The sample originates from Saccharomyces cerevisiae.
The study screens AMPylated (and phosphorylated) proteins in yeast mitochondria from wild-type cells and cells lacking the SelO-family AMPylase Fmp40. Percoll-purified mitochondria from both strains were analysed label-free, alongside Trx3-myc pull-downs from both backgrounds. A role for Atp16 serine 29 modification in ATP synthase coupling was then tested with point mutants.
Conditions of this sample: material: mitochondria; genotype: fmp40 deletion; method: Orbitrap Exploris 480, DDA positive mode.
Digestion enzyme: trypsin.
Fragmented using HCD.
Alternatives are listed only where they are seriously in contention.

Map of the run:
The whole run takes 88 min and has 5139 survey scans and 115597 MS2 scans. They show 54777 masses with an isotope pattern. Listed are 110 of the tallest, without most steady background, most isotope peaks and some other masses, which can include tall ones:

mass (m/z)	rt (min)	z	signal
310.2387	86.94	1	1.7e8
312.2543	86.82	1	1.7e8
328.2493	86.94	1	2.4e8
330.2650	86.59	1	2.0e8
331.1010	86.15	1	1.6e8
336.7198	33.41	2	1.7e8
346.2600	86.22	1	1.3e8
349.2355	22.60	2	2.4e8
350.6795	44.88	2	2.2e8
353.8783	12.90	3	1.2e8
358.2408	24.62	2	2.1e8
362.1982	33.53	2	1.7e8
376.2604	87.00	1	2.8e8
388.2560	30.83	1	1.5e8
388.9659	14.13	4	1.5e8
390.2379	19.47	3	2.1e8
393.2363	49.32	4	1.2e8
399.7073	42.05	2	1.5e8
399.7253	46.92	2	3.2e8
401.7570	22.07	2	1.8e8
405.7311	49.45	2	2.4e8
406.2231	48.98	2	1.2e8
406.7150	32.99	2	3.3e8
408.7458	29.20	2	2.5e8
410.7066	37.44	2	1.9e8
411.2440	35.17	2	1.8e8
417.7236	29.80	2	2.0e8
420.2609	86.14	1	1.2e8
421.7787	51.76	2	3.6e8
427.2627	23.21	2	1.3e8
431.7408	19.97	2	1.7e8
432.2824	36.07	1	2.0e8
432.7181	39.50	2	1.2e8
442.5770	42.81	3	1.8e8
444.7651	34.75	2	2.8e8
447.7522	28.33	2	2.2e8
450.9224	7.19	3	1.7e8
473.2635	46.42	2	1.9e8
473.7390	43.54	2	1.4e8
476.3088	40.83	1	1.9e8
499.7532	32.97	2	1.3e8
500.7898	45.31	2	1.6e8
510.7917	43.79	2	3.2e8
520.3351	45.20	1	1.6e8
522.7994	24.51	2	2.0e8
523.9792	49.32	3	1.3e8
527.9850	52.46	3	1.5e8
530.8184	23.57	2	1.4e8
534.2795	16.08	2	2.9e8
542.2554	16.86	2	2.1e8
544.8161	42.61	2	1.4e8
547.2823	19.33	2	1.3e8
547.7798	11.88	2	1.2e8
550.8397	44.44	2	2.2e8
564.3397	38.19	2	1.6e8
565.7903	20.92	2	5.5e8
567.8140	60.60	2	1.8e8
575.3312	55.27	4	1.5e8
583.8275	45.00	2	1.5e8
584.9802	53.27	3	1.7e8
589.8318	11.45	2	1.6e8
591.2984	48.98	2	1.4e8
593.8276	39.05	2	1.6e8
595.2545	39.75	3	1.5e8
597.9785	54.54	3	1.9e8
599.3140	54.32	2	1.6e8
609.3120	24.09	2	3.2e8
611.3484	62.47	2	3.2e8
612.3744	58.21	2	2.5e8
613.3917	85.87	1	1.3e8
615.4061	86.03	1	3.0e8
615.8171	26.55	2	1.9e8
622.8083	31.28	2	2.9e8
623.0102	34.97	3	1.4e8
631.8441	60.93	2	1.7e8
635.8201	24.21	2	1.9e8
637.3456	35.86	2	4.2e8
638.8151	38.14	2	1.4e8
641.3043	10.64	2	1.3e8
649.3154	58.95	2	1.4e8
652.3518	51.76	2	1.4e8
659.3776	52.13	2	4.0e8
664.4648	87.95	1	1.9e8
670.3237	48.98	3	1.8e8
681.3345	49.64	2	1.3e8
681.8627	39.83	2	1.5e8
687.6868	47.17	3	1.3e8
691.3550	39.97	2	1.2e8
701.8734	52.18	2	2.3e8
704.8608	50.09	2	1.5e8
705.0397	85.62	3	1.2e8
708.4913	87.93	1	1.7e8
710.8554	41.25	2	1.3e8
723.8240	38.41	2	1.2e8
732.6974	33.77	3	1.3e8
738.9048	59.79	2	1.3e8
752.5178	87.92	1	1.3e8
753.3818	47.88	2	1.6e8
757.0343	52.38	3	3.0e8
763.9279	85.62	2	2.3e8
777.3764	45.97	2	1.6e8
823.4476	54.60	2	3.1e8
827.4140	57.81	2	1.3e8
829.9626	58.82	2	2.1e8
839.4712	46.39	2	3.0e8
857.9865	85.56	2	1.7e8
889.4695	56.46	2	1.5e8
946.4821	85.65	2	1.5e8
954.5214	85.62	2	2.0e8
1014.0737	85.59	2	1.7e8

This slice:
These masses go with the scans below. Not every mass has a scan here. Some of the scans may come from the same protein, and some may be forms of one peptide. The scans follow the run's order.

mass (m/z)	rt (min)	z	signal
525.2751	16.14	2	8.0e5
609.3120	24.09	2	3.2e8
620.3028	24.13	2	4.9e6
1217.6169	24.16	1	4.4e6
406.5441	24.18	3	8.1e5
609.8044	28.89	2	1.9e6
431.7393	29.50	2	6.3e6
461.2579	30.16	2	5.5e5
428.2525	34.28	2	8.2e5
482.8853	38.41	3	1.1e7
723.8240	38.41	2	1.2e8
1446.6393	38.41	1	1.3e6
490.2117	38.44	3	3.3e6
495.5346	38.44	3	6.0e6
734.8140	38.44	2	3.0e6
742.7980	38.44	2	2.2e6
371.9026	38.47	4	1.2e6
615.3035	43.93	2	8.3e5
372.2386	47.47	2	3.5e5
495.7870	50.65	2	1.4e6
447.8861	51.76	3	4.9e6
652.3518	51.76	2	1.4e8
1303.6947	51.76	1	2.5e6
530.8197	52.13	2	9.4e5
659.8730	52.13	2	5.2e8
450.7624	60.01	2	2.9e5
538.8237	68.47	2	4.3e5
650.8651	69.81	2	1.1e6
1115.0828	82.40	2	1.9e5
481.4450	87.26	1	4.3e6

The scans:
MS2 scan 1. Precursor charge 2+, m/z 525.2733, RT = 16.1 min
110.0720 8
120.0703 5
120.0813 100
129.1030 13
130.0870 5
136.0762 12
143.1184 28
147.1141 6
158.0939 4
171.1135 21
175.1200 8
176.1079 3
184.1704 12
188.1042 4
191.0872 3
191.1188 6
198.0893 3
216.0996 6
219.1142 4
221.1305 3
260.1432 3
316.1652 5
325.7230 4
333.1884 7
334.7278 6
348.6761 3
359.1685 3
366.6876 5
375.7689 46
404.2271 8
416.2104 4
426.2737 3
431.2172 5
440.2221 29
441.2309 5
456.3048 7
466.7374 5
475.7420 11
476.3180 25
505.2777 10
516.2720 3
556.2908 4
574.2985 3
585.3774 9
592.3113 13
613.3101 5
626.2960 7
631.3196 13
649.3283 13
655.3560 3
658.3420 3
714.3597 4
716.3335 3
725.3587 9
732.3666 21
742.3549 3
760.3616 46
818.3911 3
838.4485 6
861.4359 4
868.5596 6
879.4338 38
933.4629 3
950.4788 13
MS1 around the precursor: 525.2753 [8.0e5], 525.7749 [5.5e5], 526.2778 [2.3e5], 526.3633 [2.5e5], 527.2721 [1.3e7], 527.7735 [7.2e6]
Labelled peaks:
* 120.0813 = immonium F
* 879.4338 = y9
* 440.2221 = y9++
* 143.1184 = a2
* 732.3666 = y8
* 171.1135 = b2
* 950.4788 = y10
* 631.3196 = y7-H2O
* 592.3113 = y6
* 649.3283 = y7
* 475.7420 = y10++
* 505.2777 = y5
* 404.2271 = y4
* 175.1200 = y1
* 333.1884 = y3
* 191.1188 = internal AF-CO
* 466.7374 = y10-H2O++
* 431.2172 = y9-H2O++
* 366.6876 = y8++
* 316.1652 = y3-NH3
* 158.0939 = y1-NH3
* 219.1142 = internal AF
* 861.4359 = y9-H2O
* 714.3597 = y8-H2O
* 933.4629 = y10-NH3
* 574.2985 = y6-H2O
* 516.2720 = precursor-H2O++
Peptide call: VAFT[Dehydrated]GSTATGR - likely; else VAFTGS[Dehydrated]TATGR - long shot
The doubt is over which residue is modified.
Protein: Potassium-activated aldehyde dehydrogenase, mitochondrial (ALD4, P46367)

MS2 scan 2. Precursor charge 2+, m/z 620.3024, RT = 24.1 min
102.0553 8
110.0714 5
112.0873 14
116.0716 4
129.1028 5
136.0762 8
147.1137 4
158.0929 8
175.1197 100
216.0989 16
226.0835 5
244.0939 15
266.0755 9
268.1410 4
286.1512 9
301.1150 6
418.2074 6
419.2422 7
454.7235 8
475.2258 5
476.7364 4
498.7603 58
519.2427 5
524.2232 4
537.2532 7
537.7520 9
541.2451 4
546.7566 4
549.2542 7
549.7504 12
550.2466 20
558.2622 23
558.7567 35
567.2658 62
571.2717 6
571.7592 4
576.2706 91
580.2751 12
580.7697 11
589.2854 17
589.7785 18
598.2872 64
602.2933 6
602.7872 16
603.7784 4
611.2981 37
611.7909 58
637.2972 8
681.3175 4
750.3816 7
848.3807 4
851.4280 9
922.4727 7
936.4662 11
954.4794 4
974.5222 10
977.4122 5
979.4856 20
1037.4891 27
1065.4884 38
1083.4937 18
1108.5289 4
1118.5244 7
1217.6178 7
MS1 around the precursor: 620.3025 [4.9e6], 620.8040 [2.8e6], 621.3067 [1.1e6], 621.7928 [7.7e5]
Labelled peaks: no assignments
Peptide call: no reliable match

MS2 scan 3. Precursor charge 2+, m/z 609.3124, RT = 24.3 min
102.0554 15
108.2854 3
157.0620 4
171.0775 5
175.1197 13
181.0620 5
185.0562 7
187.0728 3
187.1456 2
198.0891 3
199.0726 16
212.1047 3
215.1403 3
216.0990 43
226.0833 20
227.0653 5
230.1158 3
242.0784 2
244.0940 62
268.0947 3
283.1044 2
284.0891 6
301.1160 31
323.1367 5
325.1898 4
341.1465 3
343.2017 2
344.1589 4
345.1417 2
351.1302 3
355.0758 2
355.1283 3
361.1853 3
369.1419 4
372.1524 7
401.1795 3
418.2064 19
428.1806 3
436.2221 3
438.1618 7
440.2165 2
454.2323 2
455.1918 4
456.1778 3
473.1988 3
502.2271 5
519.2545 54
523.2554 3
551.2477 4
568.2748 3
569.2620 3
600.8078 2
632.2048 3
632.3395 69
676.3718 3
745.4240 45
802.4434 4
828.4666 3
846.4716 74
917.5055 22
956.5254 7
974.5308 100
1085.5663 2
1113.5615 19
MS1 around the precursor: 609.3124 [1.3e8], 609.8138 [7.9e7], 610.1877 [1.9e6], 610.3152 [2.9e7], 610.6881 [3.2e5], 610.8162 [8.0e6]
Labelled peaks:
* 974.5308 = y10
* 846.4716 = y8
* 632.3395 = y6
* 244.0940 = b2
* 519.2545 = y5
* 745.4240 = y7
* 216.0990 = a2
* 301.1160 = b3
* 917.5055 = y9
* 226.0833 = b2-H2O
* 418.2064 = y4
* 102.0554 = immonium E
* 175.1197 = y1
* 372.1524 = b4
* 956.5254 = y10-H2O
* 284.0891 = b3-NH3
* 227.0653 = b2-NH3
* 502.2271 = y5-NH3
* 455.1918 = b5-H2O
* 344.1589 = y3-NH3
* 230.1158 = internal GAT
* 355.1283 = b4-NH3
* 456.1778 = b5-NH3
* 473.1988 = b5
* 569.2620 = b6-NH3
* 401.1795 = y4-NH3
* 828.4666 = y8-H2O
* 215.1403 = internal TL
* 187.0728 = internal EG
* 212.1047 = internal GAT-H2O
* 361.1853 = y3
* 568.2748 = b6-H2O
* 343.2017 = internal GATL
* 345.1417 = internal TGGE
* 187.1456 = internal TL-CO
* 283.1044 = b3-H2O
* 1085.5663 = y11-H2O
Peptide call: NEGATLITGGER - near certain
Protein: Potassium-activated aldehyde dehydrogenase, mitochondrial (ALD4, P46367)

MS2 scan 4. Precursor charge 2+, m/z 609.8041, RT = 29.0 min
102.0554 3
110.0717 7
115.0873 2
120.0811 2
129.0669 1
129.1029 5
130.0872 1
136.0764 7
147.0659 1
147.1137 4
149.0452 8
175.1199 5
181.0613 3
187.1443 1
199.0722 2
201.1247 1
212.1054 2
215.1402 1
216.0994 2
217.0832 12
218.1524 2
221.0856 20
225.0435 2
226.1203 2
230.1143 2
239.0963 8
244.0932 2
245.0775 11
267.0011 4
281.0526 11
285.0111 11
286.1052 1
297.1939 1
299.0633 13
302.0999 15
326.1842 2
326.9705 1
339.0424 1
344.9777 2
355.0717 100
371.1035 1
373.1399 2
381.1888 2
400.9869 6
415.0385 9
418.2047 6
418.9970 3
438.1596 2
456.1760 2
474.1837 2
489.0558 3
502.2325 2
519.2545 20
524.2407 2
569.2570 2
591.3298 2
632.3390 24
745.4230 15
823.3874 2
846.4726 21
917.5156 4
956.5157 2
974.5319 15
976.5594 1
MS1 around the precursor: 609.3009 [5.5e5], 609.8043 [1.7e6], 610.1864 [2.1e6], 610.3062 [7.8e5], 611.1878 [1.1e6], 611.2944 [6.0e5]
Compared with scan 3, this peptide measures about 0.98 Da heavier. The peaks in common include scan 3's y1, y4, y5, y6, y7, y8, y9 and y10. Shifted by that mass: scan 3's b2 to 245.0775, b3 to 302.0999, b4 to 373.1399, b5 to 474.1837.
Labelled peaks:
* 632.3390 = y6
* 846.4726 = y8
* 519.2545 = y5
* 974.5319 = y10
* 302.0999 = b3
* 745.4230 = y7
* 217.0832 = a2
* 245.0775 = b2
* 418.2047 = y4
* 175.1199 = y1
* 917.5156 = y9
* 102.0554 = immonium E
* 569.2570 = b6-H2O
* 456.1760 = b5-H2O
* 230.1143 = internal GAT
* 373.1399 = b4
* 212.1054 = internal GAT-H2O
* 956.5157 = y10-H2O
* 244.0932 = internal GGE
* 474.1837 = b5
* 216.0994 = internal TGG
* 502.2325 = y5-NH3
Peptide call: N[Deamidated]EGATLITGGER - near certain
Protein: Potassium-activated aldehyde dehydrogenase, mitochondrial (ALD4, P46367)

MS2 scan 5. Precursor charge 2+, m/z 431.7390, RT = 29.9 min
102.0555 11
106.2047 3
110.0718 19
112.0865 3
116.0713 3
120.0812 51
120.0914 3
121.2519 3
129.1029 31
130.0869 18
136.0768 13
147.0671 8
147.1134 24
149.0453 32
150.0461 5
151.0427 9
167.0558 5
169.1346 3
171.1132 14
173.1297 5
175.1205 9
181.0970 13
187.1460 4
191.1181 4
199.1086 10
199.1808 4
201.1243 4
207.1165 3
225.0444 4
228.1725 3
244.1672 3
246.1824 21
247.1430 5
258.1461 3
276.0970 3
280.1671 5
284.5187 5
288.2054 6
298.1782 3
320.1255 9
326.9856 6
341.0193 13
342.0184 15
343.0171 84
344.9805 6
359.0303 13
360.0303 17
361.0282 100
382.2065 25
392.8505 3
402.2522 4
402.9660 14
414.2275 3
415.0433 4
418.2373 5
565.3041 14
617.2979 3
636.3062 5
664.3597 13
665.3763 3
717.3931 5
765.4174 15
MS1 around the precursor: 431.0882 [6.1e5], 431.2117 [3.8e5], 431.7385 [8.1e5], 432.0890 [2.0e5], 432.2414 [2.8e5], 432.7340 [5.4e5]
Labelled peaks:
* 120.0812 = immonium F
* 129.1029 = y1-H2O
* 147.1134 = y1
* 246.1824 = y2
* 130.0869 = y1-NH3
* 765.4174 = y7
* 171.1132 = a2
* 565.3041 = y5
* 664.3597 = y6
* 181.0970 = b2-H2O
* 199.1086 = b2
* 320.1255 = internal FGD
* 418.2373 = y4
* 280.1671 = b3-H2O
* 617.2979 = b6
* 298.1782 = b3
* 228.1725 = y2-H2O
Peptide call: PTVFGDVK - near certain
Protein: Potassium-activated aldehyde dehydrogenase, mitochondrial (ALD4, P46367)

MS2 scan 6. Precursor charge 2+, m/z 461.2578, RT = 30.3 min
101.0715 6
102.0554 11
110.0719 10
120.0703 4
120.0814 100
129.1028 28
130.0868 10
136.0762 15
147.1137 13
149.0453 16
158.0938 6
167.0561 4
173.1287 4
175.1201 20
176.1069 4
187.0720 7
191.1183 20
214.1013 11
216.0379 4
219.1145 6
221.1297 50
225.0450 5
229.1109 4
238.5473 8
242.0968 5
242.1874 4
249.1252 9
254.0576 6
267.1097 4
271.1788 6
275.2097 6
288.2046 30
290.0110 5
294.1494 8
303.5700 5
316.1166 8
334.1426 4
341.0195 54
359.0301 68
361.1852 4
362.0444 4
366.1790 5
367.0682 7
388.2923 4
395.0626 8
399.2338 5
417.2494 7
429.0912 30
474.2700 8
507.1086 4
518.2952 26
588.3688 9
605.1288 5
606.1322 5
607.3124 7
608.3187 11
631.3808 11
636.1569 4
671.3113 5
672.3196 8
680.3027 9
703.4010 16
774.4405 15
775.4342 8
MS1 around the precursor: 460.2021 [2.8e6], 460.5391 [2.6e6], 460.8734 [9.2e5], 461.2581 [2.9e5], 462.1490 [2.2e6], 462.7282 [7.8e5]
Labelled peaks:
* 120.0814 = immonium F
* 129.1028 = y1-H2O
* 191.1183 = a2
* 703.4010 = y6
* 774.4405 = y7
* 147.1137 = y1
* 102.0554 = immonium E
* 130.0868 = y1-NH3
* 588.3688 = y5
* 316.1166 = internal DAE
* 275.2097 = y2
* 219.1145 = b2
* 388.2923 = y3
* 334.1426 = b3
Peptide call: FADAELKK - likely
Protein: Potassium-activated aldehyde dehydrogenase, mitochondrial (ALD4, P46367), if the peptide is right

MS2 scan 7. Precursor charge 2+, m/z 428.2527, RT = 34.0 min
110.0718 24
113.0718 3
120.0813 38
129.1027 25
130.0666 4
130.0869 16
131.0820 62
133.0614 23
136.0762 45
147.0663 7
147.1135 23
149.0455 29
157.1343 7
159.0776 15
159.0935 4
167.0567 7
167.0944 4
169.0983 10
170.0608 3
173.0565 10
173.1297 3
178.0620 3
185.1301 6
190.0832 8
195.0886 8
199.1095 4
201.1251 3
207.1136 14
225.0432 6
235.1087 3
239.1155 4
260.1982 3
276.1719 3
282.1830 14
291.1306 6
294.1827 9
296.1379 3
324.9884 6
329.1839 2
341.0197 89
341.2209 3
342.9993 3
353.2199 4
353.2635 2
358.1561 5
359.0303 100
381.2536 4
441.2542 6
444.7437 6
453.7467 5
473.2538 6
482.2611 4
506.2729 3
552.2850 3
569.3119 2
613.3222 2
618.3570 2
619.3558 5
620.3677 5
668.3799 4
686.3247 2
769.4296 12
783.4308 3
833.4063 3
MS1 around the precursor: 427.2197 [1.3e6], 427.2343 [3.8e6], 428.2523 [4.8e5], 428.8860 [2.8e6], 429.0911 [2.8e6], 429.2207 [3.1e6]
Labelled peaks:
* 133.0614 = y1
* 282.1830 = b3
* 173.0565 = y2-NH3
* 190.0832 = y2
* 157.1343 = a2
* 185.1301 = b2
* 291.1306 = y3
* 353.2199 = b4
Peptide call: IAPALVTGN - likely
Protein: Potassium-activated aldehyde dehydrogenase, mitochondrial (ALD4, P46367), if the peptide is right

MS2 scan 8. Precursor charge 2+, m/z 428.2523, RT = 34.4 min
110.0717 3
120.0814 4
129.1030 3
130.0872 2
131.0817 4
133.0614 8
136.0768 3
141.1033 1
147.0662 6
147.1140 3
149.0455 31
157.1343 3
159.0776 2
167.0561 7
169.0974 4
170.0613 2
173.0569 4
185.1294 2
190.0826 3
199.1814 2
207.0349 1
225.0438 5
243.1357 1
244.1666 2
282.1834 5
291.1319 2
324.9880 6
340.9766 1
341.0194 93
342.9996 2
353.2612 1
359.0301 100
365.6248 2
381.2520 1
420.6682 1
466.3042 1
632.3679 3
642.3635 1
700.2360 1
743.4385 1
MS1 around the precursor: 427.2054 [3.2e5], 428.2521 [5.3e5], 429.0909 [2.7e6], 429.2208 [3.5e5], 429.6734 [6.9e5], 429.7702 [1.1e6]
Labelled peaks:
* 133.0614 = y1
* 282.1834 = b3
* 173.0569 = y2-NH3
* 157.1343 = a2
* 190.0826 = y2
* 291.1319 = y3
* 185.1294 = b2
* 466.3042 = b5
Peptide call: IAPALVTGN - very likely
Protein: Potassium-activated aldehyde dehydrogenase, mitochondrial (ALD4, P46367)

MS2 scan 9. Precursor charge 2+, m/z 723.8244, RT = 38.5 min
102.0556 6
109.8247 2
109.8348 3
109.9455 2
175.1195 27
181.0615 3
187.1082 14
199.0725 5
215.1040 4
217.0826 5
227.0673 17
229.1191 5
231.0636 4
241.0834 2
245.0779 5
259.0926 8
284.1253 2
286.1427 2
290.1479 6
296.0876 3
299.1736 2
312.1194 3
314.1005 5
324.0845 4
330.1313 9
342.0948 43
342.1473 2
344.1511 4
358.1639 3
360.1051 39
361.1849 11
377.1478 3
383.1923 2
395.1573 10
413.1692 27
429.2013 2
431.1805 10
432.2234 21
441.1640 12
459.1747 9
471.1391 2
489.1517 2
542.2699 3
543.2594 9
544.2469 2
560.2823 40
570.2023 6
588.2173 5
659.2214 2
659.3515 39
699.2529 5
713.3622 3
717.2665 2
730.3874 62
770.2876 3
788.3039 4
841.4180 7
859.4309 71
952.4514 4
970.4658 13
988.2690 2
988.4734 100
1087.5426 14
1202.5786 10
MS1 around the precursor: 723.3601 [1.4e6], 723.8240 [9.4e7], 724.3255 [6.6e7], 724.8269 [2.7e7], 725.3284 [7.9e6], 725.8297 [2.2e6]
Labelled peaks:
* 988.4734 = y9
* 859.4309 = y8
* 730.3874 = y7
* 342.0948 = b3-H2O
* 560.2823 = y5
* 360.1051 = b3
* 659.3515 = y6
* 175.1195 = y1
* 432.2234 = y4
* 227.0673 = b2-H2O
* 187.1082 = internal DV-CO
* 1087.5426 = y10
* 970.4658 = y9-H2O
* 441.1640 = b4-H2O
* 361.1849 = y3
* 1202.5786 = y11
* 431.1805 = a4
* 543.2594 = y5-NH3
* 330.1313 = internal DDV
* 459.1747 = b4
* 259.0926 = internal EE
* 841.4180 = y8-H2O
* 102.0556 = a1
* 290.1479 = y2
* 570.2023 = b5-H2O
* 245.0779 = b2
* 588.2173 = b5
* 699.2529 = b6-H2O
* 229.1191 = internal VE
* 217.0826 = a2
* 215.1040 = internal DV
* 788.3039 = b7
* 231.0636 = internal DD
* 713.3622 = y7-NH3
* 542.2699 = y5-H2O
* 770.2876 = b7-H2O
* 358.1639 = internal VEE
* 241.0834 = internal EE-H2O
* 299.1736 = internal AVQ
* 717.2665 = b6
* 429.2013 = internal VEEA
Peptide call: EDDVEEAVQAADR - near certain
Protein: Potassium-activated aldehyde dehydrogenase, mitochondrial (ALD4, P46367)

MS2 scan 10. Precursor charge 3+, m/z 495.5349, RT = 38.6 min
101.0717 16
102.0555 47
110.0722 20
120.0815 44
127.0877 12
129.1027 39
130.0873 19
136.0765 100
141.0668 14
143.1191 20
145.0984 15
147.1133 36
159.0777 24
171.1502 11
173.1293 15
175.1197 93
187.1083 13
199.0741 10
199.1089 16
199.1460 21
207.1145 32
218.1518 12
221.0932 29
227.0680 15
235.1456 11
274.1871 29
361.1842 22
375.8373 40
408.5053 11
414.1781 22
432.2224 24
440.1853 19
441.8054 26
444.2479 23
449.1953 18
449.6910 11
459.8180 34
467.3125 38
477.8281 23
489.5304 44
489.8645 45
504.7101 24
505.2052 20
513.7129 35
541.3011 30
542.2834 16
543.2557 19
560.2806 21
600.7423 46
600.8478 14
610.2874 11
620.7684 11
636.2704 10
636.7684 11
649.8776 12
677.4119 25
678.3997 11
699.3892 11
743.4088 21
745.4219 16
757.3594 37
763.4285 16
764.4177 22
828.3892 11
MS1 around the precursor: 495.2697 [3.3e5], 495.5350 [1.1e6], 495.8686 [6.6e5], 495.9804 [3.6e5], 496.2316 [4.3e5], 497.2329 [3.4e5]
Compared with scan 9, the neutral mass is about 37.95 Da heavier. Recurring here: scan 9's y1, y3, y4 and y5.
Labelled peaks:
* 175.1197 = y1
* 102.0555 = a1
* 489.8645 = precursor-H2O+++ iso1
* 489.5304 = precursor-H2O+++
* 375.8373 = y10+++
* 513.7129 = y9++
* 504.7101 = y9-H2O++
* 432.2224 = y4
* 361.1842 = y3
* 414.1781 = y11+++
* 560.2806 = y5
* 505.2052 = y9-NH3++
* 440.1853 = y8-H2O++
* 543.2557 = y5-NH3
* 449.1953 = y8++
* 101.0717 = immonium Q
* 227.0680 = b2-H2O
* 620.7684 = y11++
Peptide call: EDDVEEAVQAADR plus a calcium ion in place of two protons (+37.947 Da), site not determined - very likely
Protein: Potassium-activated aldehyde dehydrogenase, mitochondrial (ALD4, P46367)

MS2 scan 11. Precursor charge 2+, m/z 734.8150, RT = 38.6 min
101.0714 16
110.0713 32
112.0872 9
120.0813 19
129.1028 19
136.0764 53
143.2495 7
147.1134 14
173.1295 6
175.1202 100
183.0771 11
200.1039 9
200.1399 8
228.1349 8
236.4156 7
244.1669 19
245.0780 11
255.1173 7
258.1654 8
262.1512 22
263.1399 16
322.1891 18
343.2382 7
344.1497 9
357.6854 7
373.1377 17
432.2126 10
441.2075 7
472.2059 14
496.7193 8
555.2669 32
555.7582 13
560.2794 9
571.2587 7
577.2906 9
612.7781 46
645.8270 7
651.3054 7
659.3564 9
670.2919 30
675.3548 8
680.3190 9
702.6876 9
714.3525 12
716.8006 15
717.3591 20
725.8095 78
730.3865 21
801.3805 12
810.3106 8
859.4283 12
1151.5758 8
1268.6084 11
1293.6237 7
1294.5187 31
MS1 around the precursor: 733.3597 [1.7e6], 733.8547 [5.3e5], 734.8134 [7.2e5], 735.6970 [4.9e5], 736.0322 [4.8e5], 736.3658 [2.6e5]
Against scan 9, the neutral mass is about 21.98 Da heavier. The peaks in common include scan 9's b2, y1, y5, y6, y7 and y8.
Labelled peaks:
* 175.1202 = y1
* 725.8095 = precursor-H2O++
* 612.7781 = y11++
* 1294.5187 = b12
* 670.2919 = y12++
* 730.3865 = y7
* 101.0714 = immonium Q
* 859.4283 = y8
* 245.0780 = b2
* 560.2794 = y5
* 659.3564 = y6
* 112.0872 = immonium R-NH3
Peptide call: EDDVEEAVQAADR and a sodium ion in place of a proton (+21.982 Da), position not fixed by the fragments - very likely
Protein: Potassium-activated aldehyde dehydrogenase, mitochondrial (ALD4, P46367)

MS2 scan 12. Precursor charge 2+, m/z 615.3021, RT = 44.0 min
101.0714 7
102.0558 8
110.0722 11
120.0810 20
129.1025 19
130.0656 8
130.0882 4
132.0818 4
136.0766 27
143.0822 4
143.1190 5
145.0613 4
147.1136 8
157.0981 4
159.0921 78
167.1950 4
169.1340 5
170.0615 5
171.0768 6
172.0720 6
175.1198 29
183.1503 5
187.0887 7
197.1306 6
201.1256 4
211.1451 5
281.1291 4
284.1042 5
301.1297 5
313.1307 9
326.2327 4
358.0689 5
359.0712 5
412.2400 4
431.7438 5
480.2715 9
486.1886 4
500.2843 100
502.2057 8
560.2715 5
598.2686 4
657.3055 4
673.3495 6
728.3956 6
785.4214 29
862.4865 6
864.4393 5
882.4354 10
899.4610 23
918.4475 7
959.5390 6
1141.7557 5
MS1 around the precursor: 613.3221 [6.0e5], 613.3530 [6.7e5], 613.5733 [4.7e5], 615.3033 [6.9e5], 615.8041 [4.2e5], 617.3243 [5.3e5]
Labelled peaks:
* 500.2843 = y4
* 159.0921 = immonium W
* 175.1198 = y1
* 785.4214 = y7
* 899.4610 = y8
* 882.4354 = y8-NH3
* 313.1307 = b3-H2O
* 502.2057 = b5
* 728.3956 = y6
* 172.0720 = internal NG
* 211.1451 = internal PI
* 183.1503 = internal PI-CO
* 301.1297 = internal WN
* 598.2686 = b6-NH3
* 145.0613 = b2
Peptide call: GSWNGIDPIDR - near certain
Protein: Potassium-activated aldehyde dehydrogenase, mitochondrial (ALD4, P46367)

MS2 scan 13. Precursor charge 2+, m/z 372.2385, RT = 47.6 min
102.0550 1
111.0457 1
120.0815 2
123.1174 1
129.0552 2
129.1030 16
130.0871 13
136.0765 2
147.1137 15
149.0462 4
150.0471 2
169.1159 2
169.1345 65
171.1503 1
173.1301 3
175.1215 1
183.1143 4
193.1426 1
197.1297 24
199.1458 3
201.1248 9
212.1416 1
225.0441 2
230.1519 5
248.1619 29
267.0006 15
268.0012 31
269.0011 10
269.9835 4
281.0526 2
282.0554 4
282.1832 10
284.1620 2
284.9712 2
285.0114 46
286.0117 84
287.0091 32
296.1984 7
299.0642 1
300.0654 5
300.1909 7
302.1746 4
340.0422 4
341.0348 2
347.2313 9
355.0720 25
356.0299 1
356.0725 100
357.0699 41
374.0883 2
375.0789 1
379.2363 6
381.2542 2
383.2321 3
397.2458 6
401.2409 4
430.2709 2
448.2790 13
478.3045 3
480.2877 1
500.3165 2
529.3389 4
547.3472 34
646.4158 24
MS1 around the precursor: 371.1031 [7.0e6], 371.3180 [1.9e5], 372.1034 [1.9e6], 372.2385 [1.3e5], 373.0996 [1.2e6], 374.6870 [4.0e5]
Labelled peaks:
* 169.1345 = a2
* 547.3472 = y5
* 248.1619 = y2
* 646.4158 = y6
* 197.1297 = b2
* 129.1030 = y1-H2O
* 147.1137 = y1
* 448.2790 = y4
* 130.0871 = y1-NH3
* 282.1832 = internal VVT-H2O
* 347.2313 = y3
* 300.1909 = internal VVT
* 296.1984 = b3
* 379.2363 = b4-H2O
* 397.2458 = b4
* 230.1519 = y2-H2O
* 401.2409 = internal VTVT
* 529.3389 = y5-H2O
* 302.1746 = internal TVT
* 478.3045 = b5-H2O
* 284.1620 = internal TVT-H2O
* 430.2709 = y4-H2O
Peptide call: PVVTVTK - near certain
Protein: Potassium-activated aldehyde dehydrogenase, mitochondrial (ALD4, P46367)

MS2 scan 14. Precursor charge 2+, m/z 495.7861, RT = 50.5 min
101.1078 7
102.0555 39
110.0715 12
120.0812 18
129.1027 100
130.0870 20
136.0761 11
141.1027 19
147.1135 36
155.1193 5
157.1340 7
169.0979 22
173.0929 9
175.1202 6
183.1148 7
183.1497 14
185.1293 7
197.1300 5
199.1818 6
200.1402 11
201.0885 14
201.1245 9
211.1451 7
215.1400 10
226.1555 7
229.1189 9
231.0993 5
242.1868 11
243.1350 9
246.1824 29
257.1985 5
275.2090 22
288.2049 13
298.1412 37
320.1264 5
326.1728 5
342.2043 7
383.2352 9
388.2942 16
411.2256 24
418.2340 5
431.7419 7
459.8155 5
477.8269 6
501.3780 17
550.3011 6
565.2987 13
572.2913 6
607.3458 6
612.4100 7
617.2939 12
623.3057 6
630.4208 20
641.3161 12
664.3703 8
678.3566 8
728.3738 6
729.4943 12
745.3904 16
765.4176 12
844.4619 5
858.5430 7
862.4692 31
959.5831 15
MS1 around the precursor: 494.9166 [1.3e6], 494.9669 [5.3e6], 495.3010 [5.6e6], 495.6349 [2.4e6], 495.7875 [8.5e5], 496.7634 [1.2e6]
Compared with scan 5, this peptide measures about 128.09 Da heavier. Shared peaks include scan 5's y1, y2, y4, y5, y6 and y7. Moved by the same mass: that scan's b6 to 745.3904 (b7 here).
Labelled peaks:
* 129.1027 = y1-H2O
* 147.1135 = y1
* 862.4692 = y8
* 246.1824 = y2
* 130.0870 = y1-NH3
* 120.0812 = immonium F
* 745.3904 = b7
* 565.2987 = y5
* 765.4176 = y7
* 617.2939 = internal PTVFGD
* 664.3703 = y6
* 226.1555 = b2
* 431.7419 = y8++
* 101.1078 = a1
* 728.3738 = b7-NH3
* 844.4619 = b8
* 320.1264 = internal FGD
* 418.2340 = y4
Peptide call: KPTVFGDVK - near certain
Protein: Potassium-activated aldehyde dehydrogenase, mitochondrial (ALD4, P46367)

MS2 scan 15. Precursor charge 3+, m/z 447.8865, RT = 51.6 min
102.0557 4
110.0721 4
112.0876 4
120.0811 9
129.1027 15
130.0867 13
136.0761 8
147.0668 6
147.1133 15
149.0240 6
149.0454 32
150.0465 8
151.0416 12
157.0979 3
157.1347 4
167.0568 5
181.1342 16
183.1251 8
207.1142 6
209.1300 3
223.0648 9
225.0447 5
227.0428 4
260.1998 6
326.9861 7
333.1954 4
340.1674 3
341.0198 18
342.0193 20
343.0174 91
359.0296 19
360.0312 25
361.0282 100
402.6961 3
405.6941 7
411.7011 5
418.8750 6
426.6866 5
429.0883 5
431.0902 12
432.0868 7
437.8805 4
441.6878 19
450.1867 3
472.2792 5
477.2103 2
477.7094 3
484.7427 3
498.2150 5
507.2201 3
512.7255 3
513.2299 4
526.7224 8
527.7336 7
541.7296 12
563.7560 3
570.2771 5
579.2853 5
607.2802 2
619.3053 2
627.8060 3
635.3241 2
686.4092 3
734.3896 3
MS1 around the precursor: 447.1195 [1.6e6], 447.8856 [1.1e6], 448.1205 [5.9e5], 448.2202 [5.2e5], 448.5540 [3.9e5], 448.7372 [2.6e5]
Labelled peaks:
* 147.1133 = y1
* 129.1027 = y1-H2O
* 130.0867 = y1-NH3
* 120.0811 = immonium F
* 418.8750 = y11+++
* 260.1998 = y2
* 570.2771 = y10-H2O++
* 579.2853 = y10++
* 102.0557 = immonium E
* 157.0979 = a2
* 627.8060 = y11++
Peptide call: SPNIVFADAELK + a calcium ion in place of two protons (+37.947 Da) (site open) - toss-up
Protein: Potassium-activated aldehyde dehydrogenase, mitochondrial (ALD4, P46367), if the peptide is right

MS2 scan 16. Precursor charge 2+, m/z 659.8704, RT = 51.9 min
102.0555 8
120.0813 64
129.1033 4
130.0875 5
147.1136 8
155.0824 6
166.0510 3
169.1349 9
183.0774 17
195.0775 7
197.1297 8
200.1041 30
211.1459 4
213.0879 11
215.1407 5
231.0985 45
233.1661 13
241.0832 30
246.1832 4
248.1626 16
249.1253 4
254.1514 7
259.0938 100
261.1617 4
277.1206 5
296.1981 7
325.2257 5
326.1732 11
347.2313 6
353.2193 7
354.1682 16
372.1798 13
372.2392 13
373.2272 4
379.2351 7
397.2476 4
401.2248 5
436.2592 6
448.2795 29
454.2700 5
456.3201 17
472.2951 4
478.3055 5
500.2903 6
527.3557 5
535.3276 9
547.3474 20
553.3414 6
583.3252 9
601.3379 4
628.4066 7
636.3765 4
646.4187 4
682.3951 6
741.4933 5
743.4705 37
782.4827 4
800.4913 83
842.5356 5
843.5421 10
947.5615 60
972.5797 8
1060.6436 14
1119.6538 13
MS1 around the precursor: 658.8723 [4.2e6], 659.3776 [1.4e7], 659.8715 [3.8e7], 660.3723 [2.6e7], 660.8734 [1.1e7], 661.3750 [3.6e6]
Compared with scan 13, the neutral mass is about 575.26 Da heavier. The peaks in common include that scan's y1, y2, y3, y4, y5 and y6.
Labelled peaks:
* 259.0938 = b2
* 800.4913 = y8
* 120.0813 = immonium F
* 947.5615 = y9
* 231.0985 = a2
* 743.4705 = y7
* 241.0832 = b2-H2O
* 448.2795 = y4
* 547.3474 = y5
* 354.1682 = b3-H2O
* 248.1626 = y2
* 1060.6436 = y10
* 233.1661 = internal IF-CO
* 372.1798 = b3
* 372.2392 = y7++
* 169.1349 = internal PV-CO
* 102.0555 = a1
* 197.1297 = internal PV
* 147.1136 = y1
* 254.1514 = internal GPV
* 296.1981 = internal PVV
* 353.2193 = internal GPVV
* 628.4066 = y6-H2O
* 347.2313 = y3
* 155.0824 = internal GP
* 130.0875 = y1-NH3
* 646.4187 = y6
* 397.2476 = internal PVVT
* 261.1617 = internal IF
* 129.1033 = y1-H2O
* 782.4827 = y8-H2O
Peptide call: EEIFGPVVTVTK - near certain
Protein: Potassium-activated aldehyde dehydrogenase, mitochondrial (ALD4, P46367)

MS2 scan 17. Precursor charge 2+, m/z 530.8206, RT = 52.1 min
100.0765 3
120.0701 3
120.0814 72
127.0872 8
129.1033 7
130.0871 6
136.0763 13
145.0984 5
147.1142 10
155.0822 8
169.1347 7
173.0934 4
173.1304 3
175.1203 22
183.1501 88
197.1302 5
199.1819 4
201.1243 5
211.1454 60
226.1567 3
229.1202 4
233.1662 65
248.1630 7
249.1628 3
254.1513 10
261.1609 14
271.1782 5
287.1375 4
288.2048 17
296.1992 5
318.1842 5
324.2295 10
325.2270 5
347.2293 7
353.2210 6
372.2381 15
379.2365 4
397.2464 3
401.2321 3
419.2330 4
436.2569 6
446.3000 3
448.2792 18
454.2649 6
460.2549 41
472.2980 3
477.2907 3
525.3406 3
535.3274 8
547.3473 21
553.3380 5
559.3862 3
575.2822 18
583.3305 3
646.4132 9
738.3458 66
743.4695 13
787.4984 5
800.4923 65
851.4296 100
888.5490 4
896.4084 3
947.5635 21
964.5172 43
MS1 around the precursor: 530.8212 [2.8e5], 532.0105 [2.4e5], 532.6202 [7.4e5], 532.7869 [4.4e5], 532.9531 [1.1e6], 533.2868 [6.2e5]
Against scan 16, the neutral mass is about 258.10 Da lighter. Recurring here: scan 16's y3, y4, y5, y6, y7, y7++, y8 and y9.
Labelled peaks:
* 120.0814 = immonium F
* 800.4923 = y8
* 233.1662 = a2
* 947.5635 = y9
* 547.3473 = y5
* 448.2792 = y4
* 372.2381 = y7++
* 261.1609 = b2
* 743.4695 = y7
* 147.1142 = y1
* 254.1513 = internal GPV
* 646.4132 = y6
* 129.1033 = y1-H2O
* 347.2293 = y3
* 248.1630 = y2
* 353.2210 = internal GPVV
* 130.0871 = y1-NH3
* 318.1842 = b3
* 296.1992 = internal PVV
* 397.2464 = internal PVVT
Peptide call: IFGPVVTVTK - very likely
Protein: Potassium-activated aldehyde dehydrogenase, mitochondrial (ALD4, P46367)

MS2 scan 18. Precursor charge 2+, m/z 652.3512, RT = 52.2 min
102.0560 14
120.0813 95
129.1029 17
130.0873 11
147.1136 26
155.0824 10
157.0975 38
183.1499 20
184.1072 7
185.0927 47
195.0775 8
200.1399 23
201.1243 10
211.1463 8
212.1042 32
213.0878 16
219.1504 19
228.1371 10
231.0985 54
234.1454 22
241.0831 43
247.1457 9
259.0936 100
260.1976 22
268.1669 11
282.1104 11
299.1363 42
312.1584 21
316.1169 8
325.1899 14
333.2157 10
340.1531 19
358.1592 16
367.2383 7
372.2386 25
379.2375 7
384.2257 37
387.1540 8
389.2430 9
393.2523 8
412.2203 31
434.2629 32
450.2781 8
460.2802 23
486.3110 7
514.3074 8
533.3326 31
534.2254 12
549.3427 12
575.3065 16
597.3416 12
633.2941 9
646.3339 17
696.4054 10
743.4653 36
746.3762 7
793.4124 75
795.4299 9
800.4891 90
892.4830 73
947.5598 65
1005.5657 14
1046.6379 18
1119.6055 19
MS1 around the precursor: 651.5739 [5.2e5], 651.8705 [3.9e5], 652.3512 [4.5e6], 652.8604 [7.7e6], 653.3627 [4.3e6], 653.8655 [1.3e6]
Labelled peaks:
* 120.0813 = immonium F
* 793.4124 = y7
* 892.4830 = y8
* 185.0927 = b2
* 299.1363 = b3
* 157.0975 = a2
* 384.2257 = a4
* 412.2203 = b4
* 147.1136 = y1
* 460.2802 = y4
* 260.1976 = y2
* 1119.6055 = y10
* 129.1029 = y1-H2O
* 575.3065 = y5
* 1005.5657 = y9
* 102.0560 = immonium E
* 325.1899 = internal PNI
* 130.0873 = y1-NH3
* 282.1104 = b3-NH3
* 389.2430 = y3
* 316.1169 = internal DAE
* 387.1540 = internal ADAE
Peptide call: SPNIVFADAELK - near certain
Protein: Potassium-activated aldehyde dehydrogenase, mitochondrial (ALD4, P46367)

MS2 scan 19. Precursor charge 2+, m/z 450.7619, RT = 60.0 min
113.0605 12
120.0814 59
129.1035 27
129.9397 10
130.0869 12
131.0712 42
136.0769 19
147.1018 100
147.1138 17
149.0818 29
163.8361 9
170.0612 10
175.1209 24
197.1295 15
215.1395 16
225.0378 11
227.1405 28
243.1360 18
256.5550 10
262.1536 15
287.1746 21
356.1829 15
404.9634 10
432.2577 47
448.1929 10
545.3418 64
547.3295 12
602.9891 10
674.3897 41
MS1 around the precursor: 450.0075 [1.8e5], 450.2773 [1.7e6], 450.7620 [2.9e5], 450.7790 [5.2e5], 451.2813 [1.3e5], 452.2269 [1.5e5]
Labelled peaks:
* 545.3418 = y5
* 432.2577 = y4
* 674.3897 = y6
* 227.1405 = b2
* 175.1209 = y1
* 356.1829 = b3
* 262.1536 = y2
Peptide call: [Acetyl]-AIELGLSR - near certain
Protein: Dihydrofolate synthetase (FOL3, Q12676)

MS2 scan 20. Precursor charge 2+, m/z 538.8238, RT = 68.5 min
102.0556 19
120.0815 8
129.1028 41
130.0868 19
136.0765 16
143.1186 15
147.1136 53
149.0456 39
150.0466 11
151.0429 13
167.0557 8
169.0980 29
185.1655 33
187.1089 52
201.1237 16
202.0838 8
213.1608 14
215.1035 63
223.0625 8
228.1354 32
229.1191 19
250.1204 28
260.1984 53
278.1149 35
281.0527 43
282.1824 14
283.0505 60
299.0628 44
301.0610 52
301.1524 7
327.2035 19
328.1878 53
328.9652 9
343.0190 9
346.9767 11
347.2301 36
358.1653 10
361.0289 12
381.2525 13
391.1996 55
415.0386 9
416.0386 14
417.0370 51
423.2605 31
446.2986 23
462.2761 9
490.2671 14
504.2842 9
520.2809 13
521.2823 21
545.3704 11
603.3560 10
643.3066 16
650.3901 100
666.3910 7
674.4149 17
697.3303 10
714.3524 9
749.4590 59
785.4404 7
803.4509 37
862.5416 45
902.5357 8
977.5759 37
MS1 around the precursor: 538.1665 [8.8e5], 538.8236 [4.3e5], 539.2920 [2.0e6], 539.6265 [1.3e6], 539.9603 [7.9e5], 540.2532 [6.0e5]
Labelled peaks:
* 650.3901 = y5
* 215.1035 = b2
* 749.4590 = y6
* 391.1996 = internal INY
* 260.1984 = y2
* 328.1878 = b3
* 147.1136 = y1
* 187.1089 = a2
* 862.5416 = y7
* 129.1028 = y1-H2O
* 977.5759 = y8
* 423.2605 = y3
* 130.0868 = y1-NH3
* 327.2035 = internal VIN
* 136.0765 = immonium Y
* 490.2671 = internal VINY
* 520.2809 = y4-NH3
* 504.2842 = internal INYL
Peptide call: VDLVINYLK - near certain
Protein: Potassium-activated aldehyde dehydrogenase, mitochondrial (ALD4, P46367)

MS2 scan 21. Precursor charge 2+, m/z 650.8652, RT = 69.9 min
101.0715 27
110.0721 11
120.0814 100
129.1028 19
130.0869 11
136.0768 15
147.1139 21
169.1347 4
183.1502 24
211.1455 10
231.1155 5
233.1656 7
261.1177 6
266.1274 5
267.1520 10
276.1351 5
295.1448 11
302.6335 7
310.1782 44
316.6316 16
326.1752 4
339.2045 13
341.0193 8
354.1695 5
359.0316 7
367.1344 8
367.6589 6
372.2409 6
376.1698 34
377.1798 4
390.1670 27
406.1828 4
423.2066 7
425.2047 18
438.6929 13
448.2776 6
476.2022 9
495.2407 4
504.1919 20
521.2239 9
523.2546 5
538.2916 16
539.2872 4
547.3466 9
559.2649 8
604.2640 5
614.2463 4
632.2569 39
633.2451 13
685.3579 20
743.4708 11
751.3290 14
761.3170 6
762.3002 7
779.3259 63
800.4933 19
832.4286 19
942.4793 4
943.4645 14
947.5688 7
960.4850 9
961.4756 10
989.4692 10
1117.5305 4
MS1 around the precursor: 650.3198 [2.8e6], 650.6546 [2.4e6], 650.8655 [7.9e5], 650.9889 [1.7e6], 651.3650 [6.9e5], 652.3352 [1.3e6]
Labelled peaks:
* 120.0814 = immonium F
* 147.1139 = y1
* 129.1028 = y1-H2O
* 800.4933 = y8
* 743.4708 = y7
* 130.0869 = y1-NH3
* 547.3466 = y5
* 947.5688 = y9
* 448.2776 = y4
* 372.2409 = y7++
* 354.1695 = b3
* 326.1752 = a3
Peptide call: EE[Dehydrated]IFGPVVTVTK - long shot; else E[Dehydrated]EIFGPVVTVTK - long shot
The doubt is over which residue is modified.
Protein: Potassium-activated aldehyde dehydrogenase, mitochondrial (ALD4, P46367), if the peptide is right

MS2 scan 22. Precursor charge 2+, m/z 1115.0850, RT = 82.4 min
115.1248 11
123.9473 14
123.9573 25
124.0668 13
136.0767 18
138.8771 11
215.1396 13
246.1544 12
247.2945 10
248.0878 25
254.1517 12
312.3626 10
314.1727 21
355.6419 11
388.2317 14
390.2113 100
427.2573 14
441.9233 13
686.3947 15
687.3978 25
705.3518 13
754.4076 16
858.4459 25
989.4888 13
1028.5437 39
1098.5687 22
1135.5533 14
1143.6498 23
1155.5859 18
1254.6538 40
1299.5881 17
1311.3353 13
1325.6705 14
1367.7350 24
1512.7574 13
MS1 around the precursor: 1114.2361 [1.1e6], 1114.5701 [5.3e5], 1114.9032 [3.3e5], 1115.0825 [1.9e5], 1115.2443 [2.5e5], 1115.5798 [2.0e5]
Labelled peaks:
* 1254.6538 = b11
* 248.0878 = y2
* 1367.7350 = b12
* 314.1727 = b3
* 1155.5859 = b10
* 754.4076 = b14-H2O++
* 427.2573 = b4
Peptide call: LAELIEQDKDVIASIETLDN - very likely
Protein: Potassium-activated aldehyde dehydrogenase, mitochondrial (ALD4, P46367)

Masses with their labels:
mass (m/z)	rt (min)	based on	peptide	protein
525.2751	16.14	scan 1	VAFT[Dehydrated]GSTATGR (site uncertain)	ALD4
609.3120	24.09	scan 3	NEGATLITGGER	ALD4
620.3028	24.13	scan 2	unassigned	-
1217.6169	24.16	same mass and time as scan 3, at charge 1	NEGATLITGGER	ALD4
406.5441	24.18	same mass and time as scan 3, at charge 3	NEGATLITGGER	ALD4
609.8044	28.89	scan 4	N[Deamidated]EGATLITGGER	ALD4
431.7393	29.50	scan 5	PTVFGDVK	ALD4
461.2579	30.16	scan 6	FADAELKK (uncertain)	ALD4, if the peptide is right
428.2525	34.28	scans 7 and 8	IAPALVTGN	ALD4
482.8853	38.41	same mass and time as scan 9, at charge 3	EDDVEEAVQAADR	ALD4
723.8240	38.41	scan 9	EDDVEEAVQAADR	ALD4
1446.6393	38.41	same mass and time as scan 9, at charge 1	EDDVEEAVQAADR	ALD4
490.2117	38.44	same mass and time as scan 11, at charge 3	EDDVEEAVQAADR plus a sodium ion in place of a proton (+21.982 Da), site not determined	ALD4
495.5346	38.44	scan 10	EDDVEEAVQAADR + a calcium ion in place of two protons (+37.947 Da) (site open)	ALD4
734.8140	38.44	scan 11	EDDVEEAVQAADR plus a sodium ion in place of a proton (+21.982 Da), site not determined	ALD4
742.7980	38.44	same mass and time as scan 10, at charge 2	EDDVEEAVQAADR with a calcium ion in place of two protons (+37.947 Da) (unlocalised)	ALD4
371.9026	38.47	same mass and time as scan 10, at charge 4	EDDVEEAVQAADR with a calcium ion in place of two protons (+37.947 Da) (unlocalised)	ALD4
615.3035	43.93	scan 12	GSWNGIDPIDR	ALD4
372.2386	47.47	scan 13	PVVTVTK	ALD4
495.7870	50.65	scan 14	KPTVFGDVK	ALD4
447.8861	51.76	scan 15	SPNIVFADAELK with a calcium ion in place of two protons (+37.947 Da); the site is not settled (only a guess)	ALD4, if the peptide is right
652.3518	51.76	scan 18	SPNIVFADAELK	ALD4
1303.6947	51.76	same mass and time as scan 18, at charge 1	SPNIVFADAELK	ALD4
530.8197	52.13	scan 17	IFGPVVTVTK	ALD4
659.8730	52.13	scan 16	EEIFGPVVTVTK	ALD4
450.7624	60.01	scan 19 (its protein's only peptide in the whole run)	[Acetyl]-AIELGLSR	FOL3 (rests on one peptide)
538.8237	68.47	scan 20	VDLVINYLK	ALD4
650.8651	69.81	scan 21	EE[Dehydrated]IFGPVVTVTK (only a guess)	ALD4, if the peptide is right
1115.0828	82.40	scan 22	LAELIEQDKDVIASIETLDN	ALD4
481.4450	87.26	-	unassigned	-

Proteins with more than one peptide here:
- Scans 1, 3, 4, 5, 8, 9, 10, 11, 12, 13, 14, 16, 17, 18, 20 and 22: 13 peptides of Potassium-activated aldehyde dehydrogenase, mitochondrial (ALD4, P46367). These scans cover residues 81-93, 98-108, 115-134, 145-153, 202-210, 264-274, 295-306, 384-395, 404-412 and 420-431 of its 519 residues. Scans 6, 7, 15 and 21 may belong here too.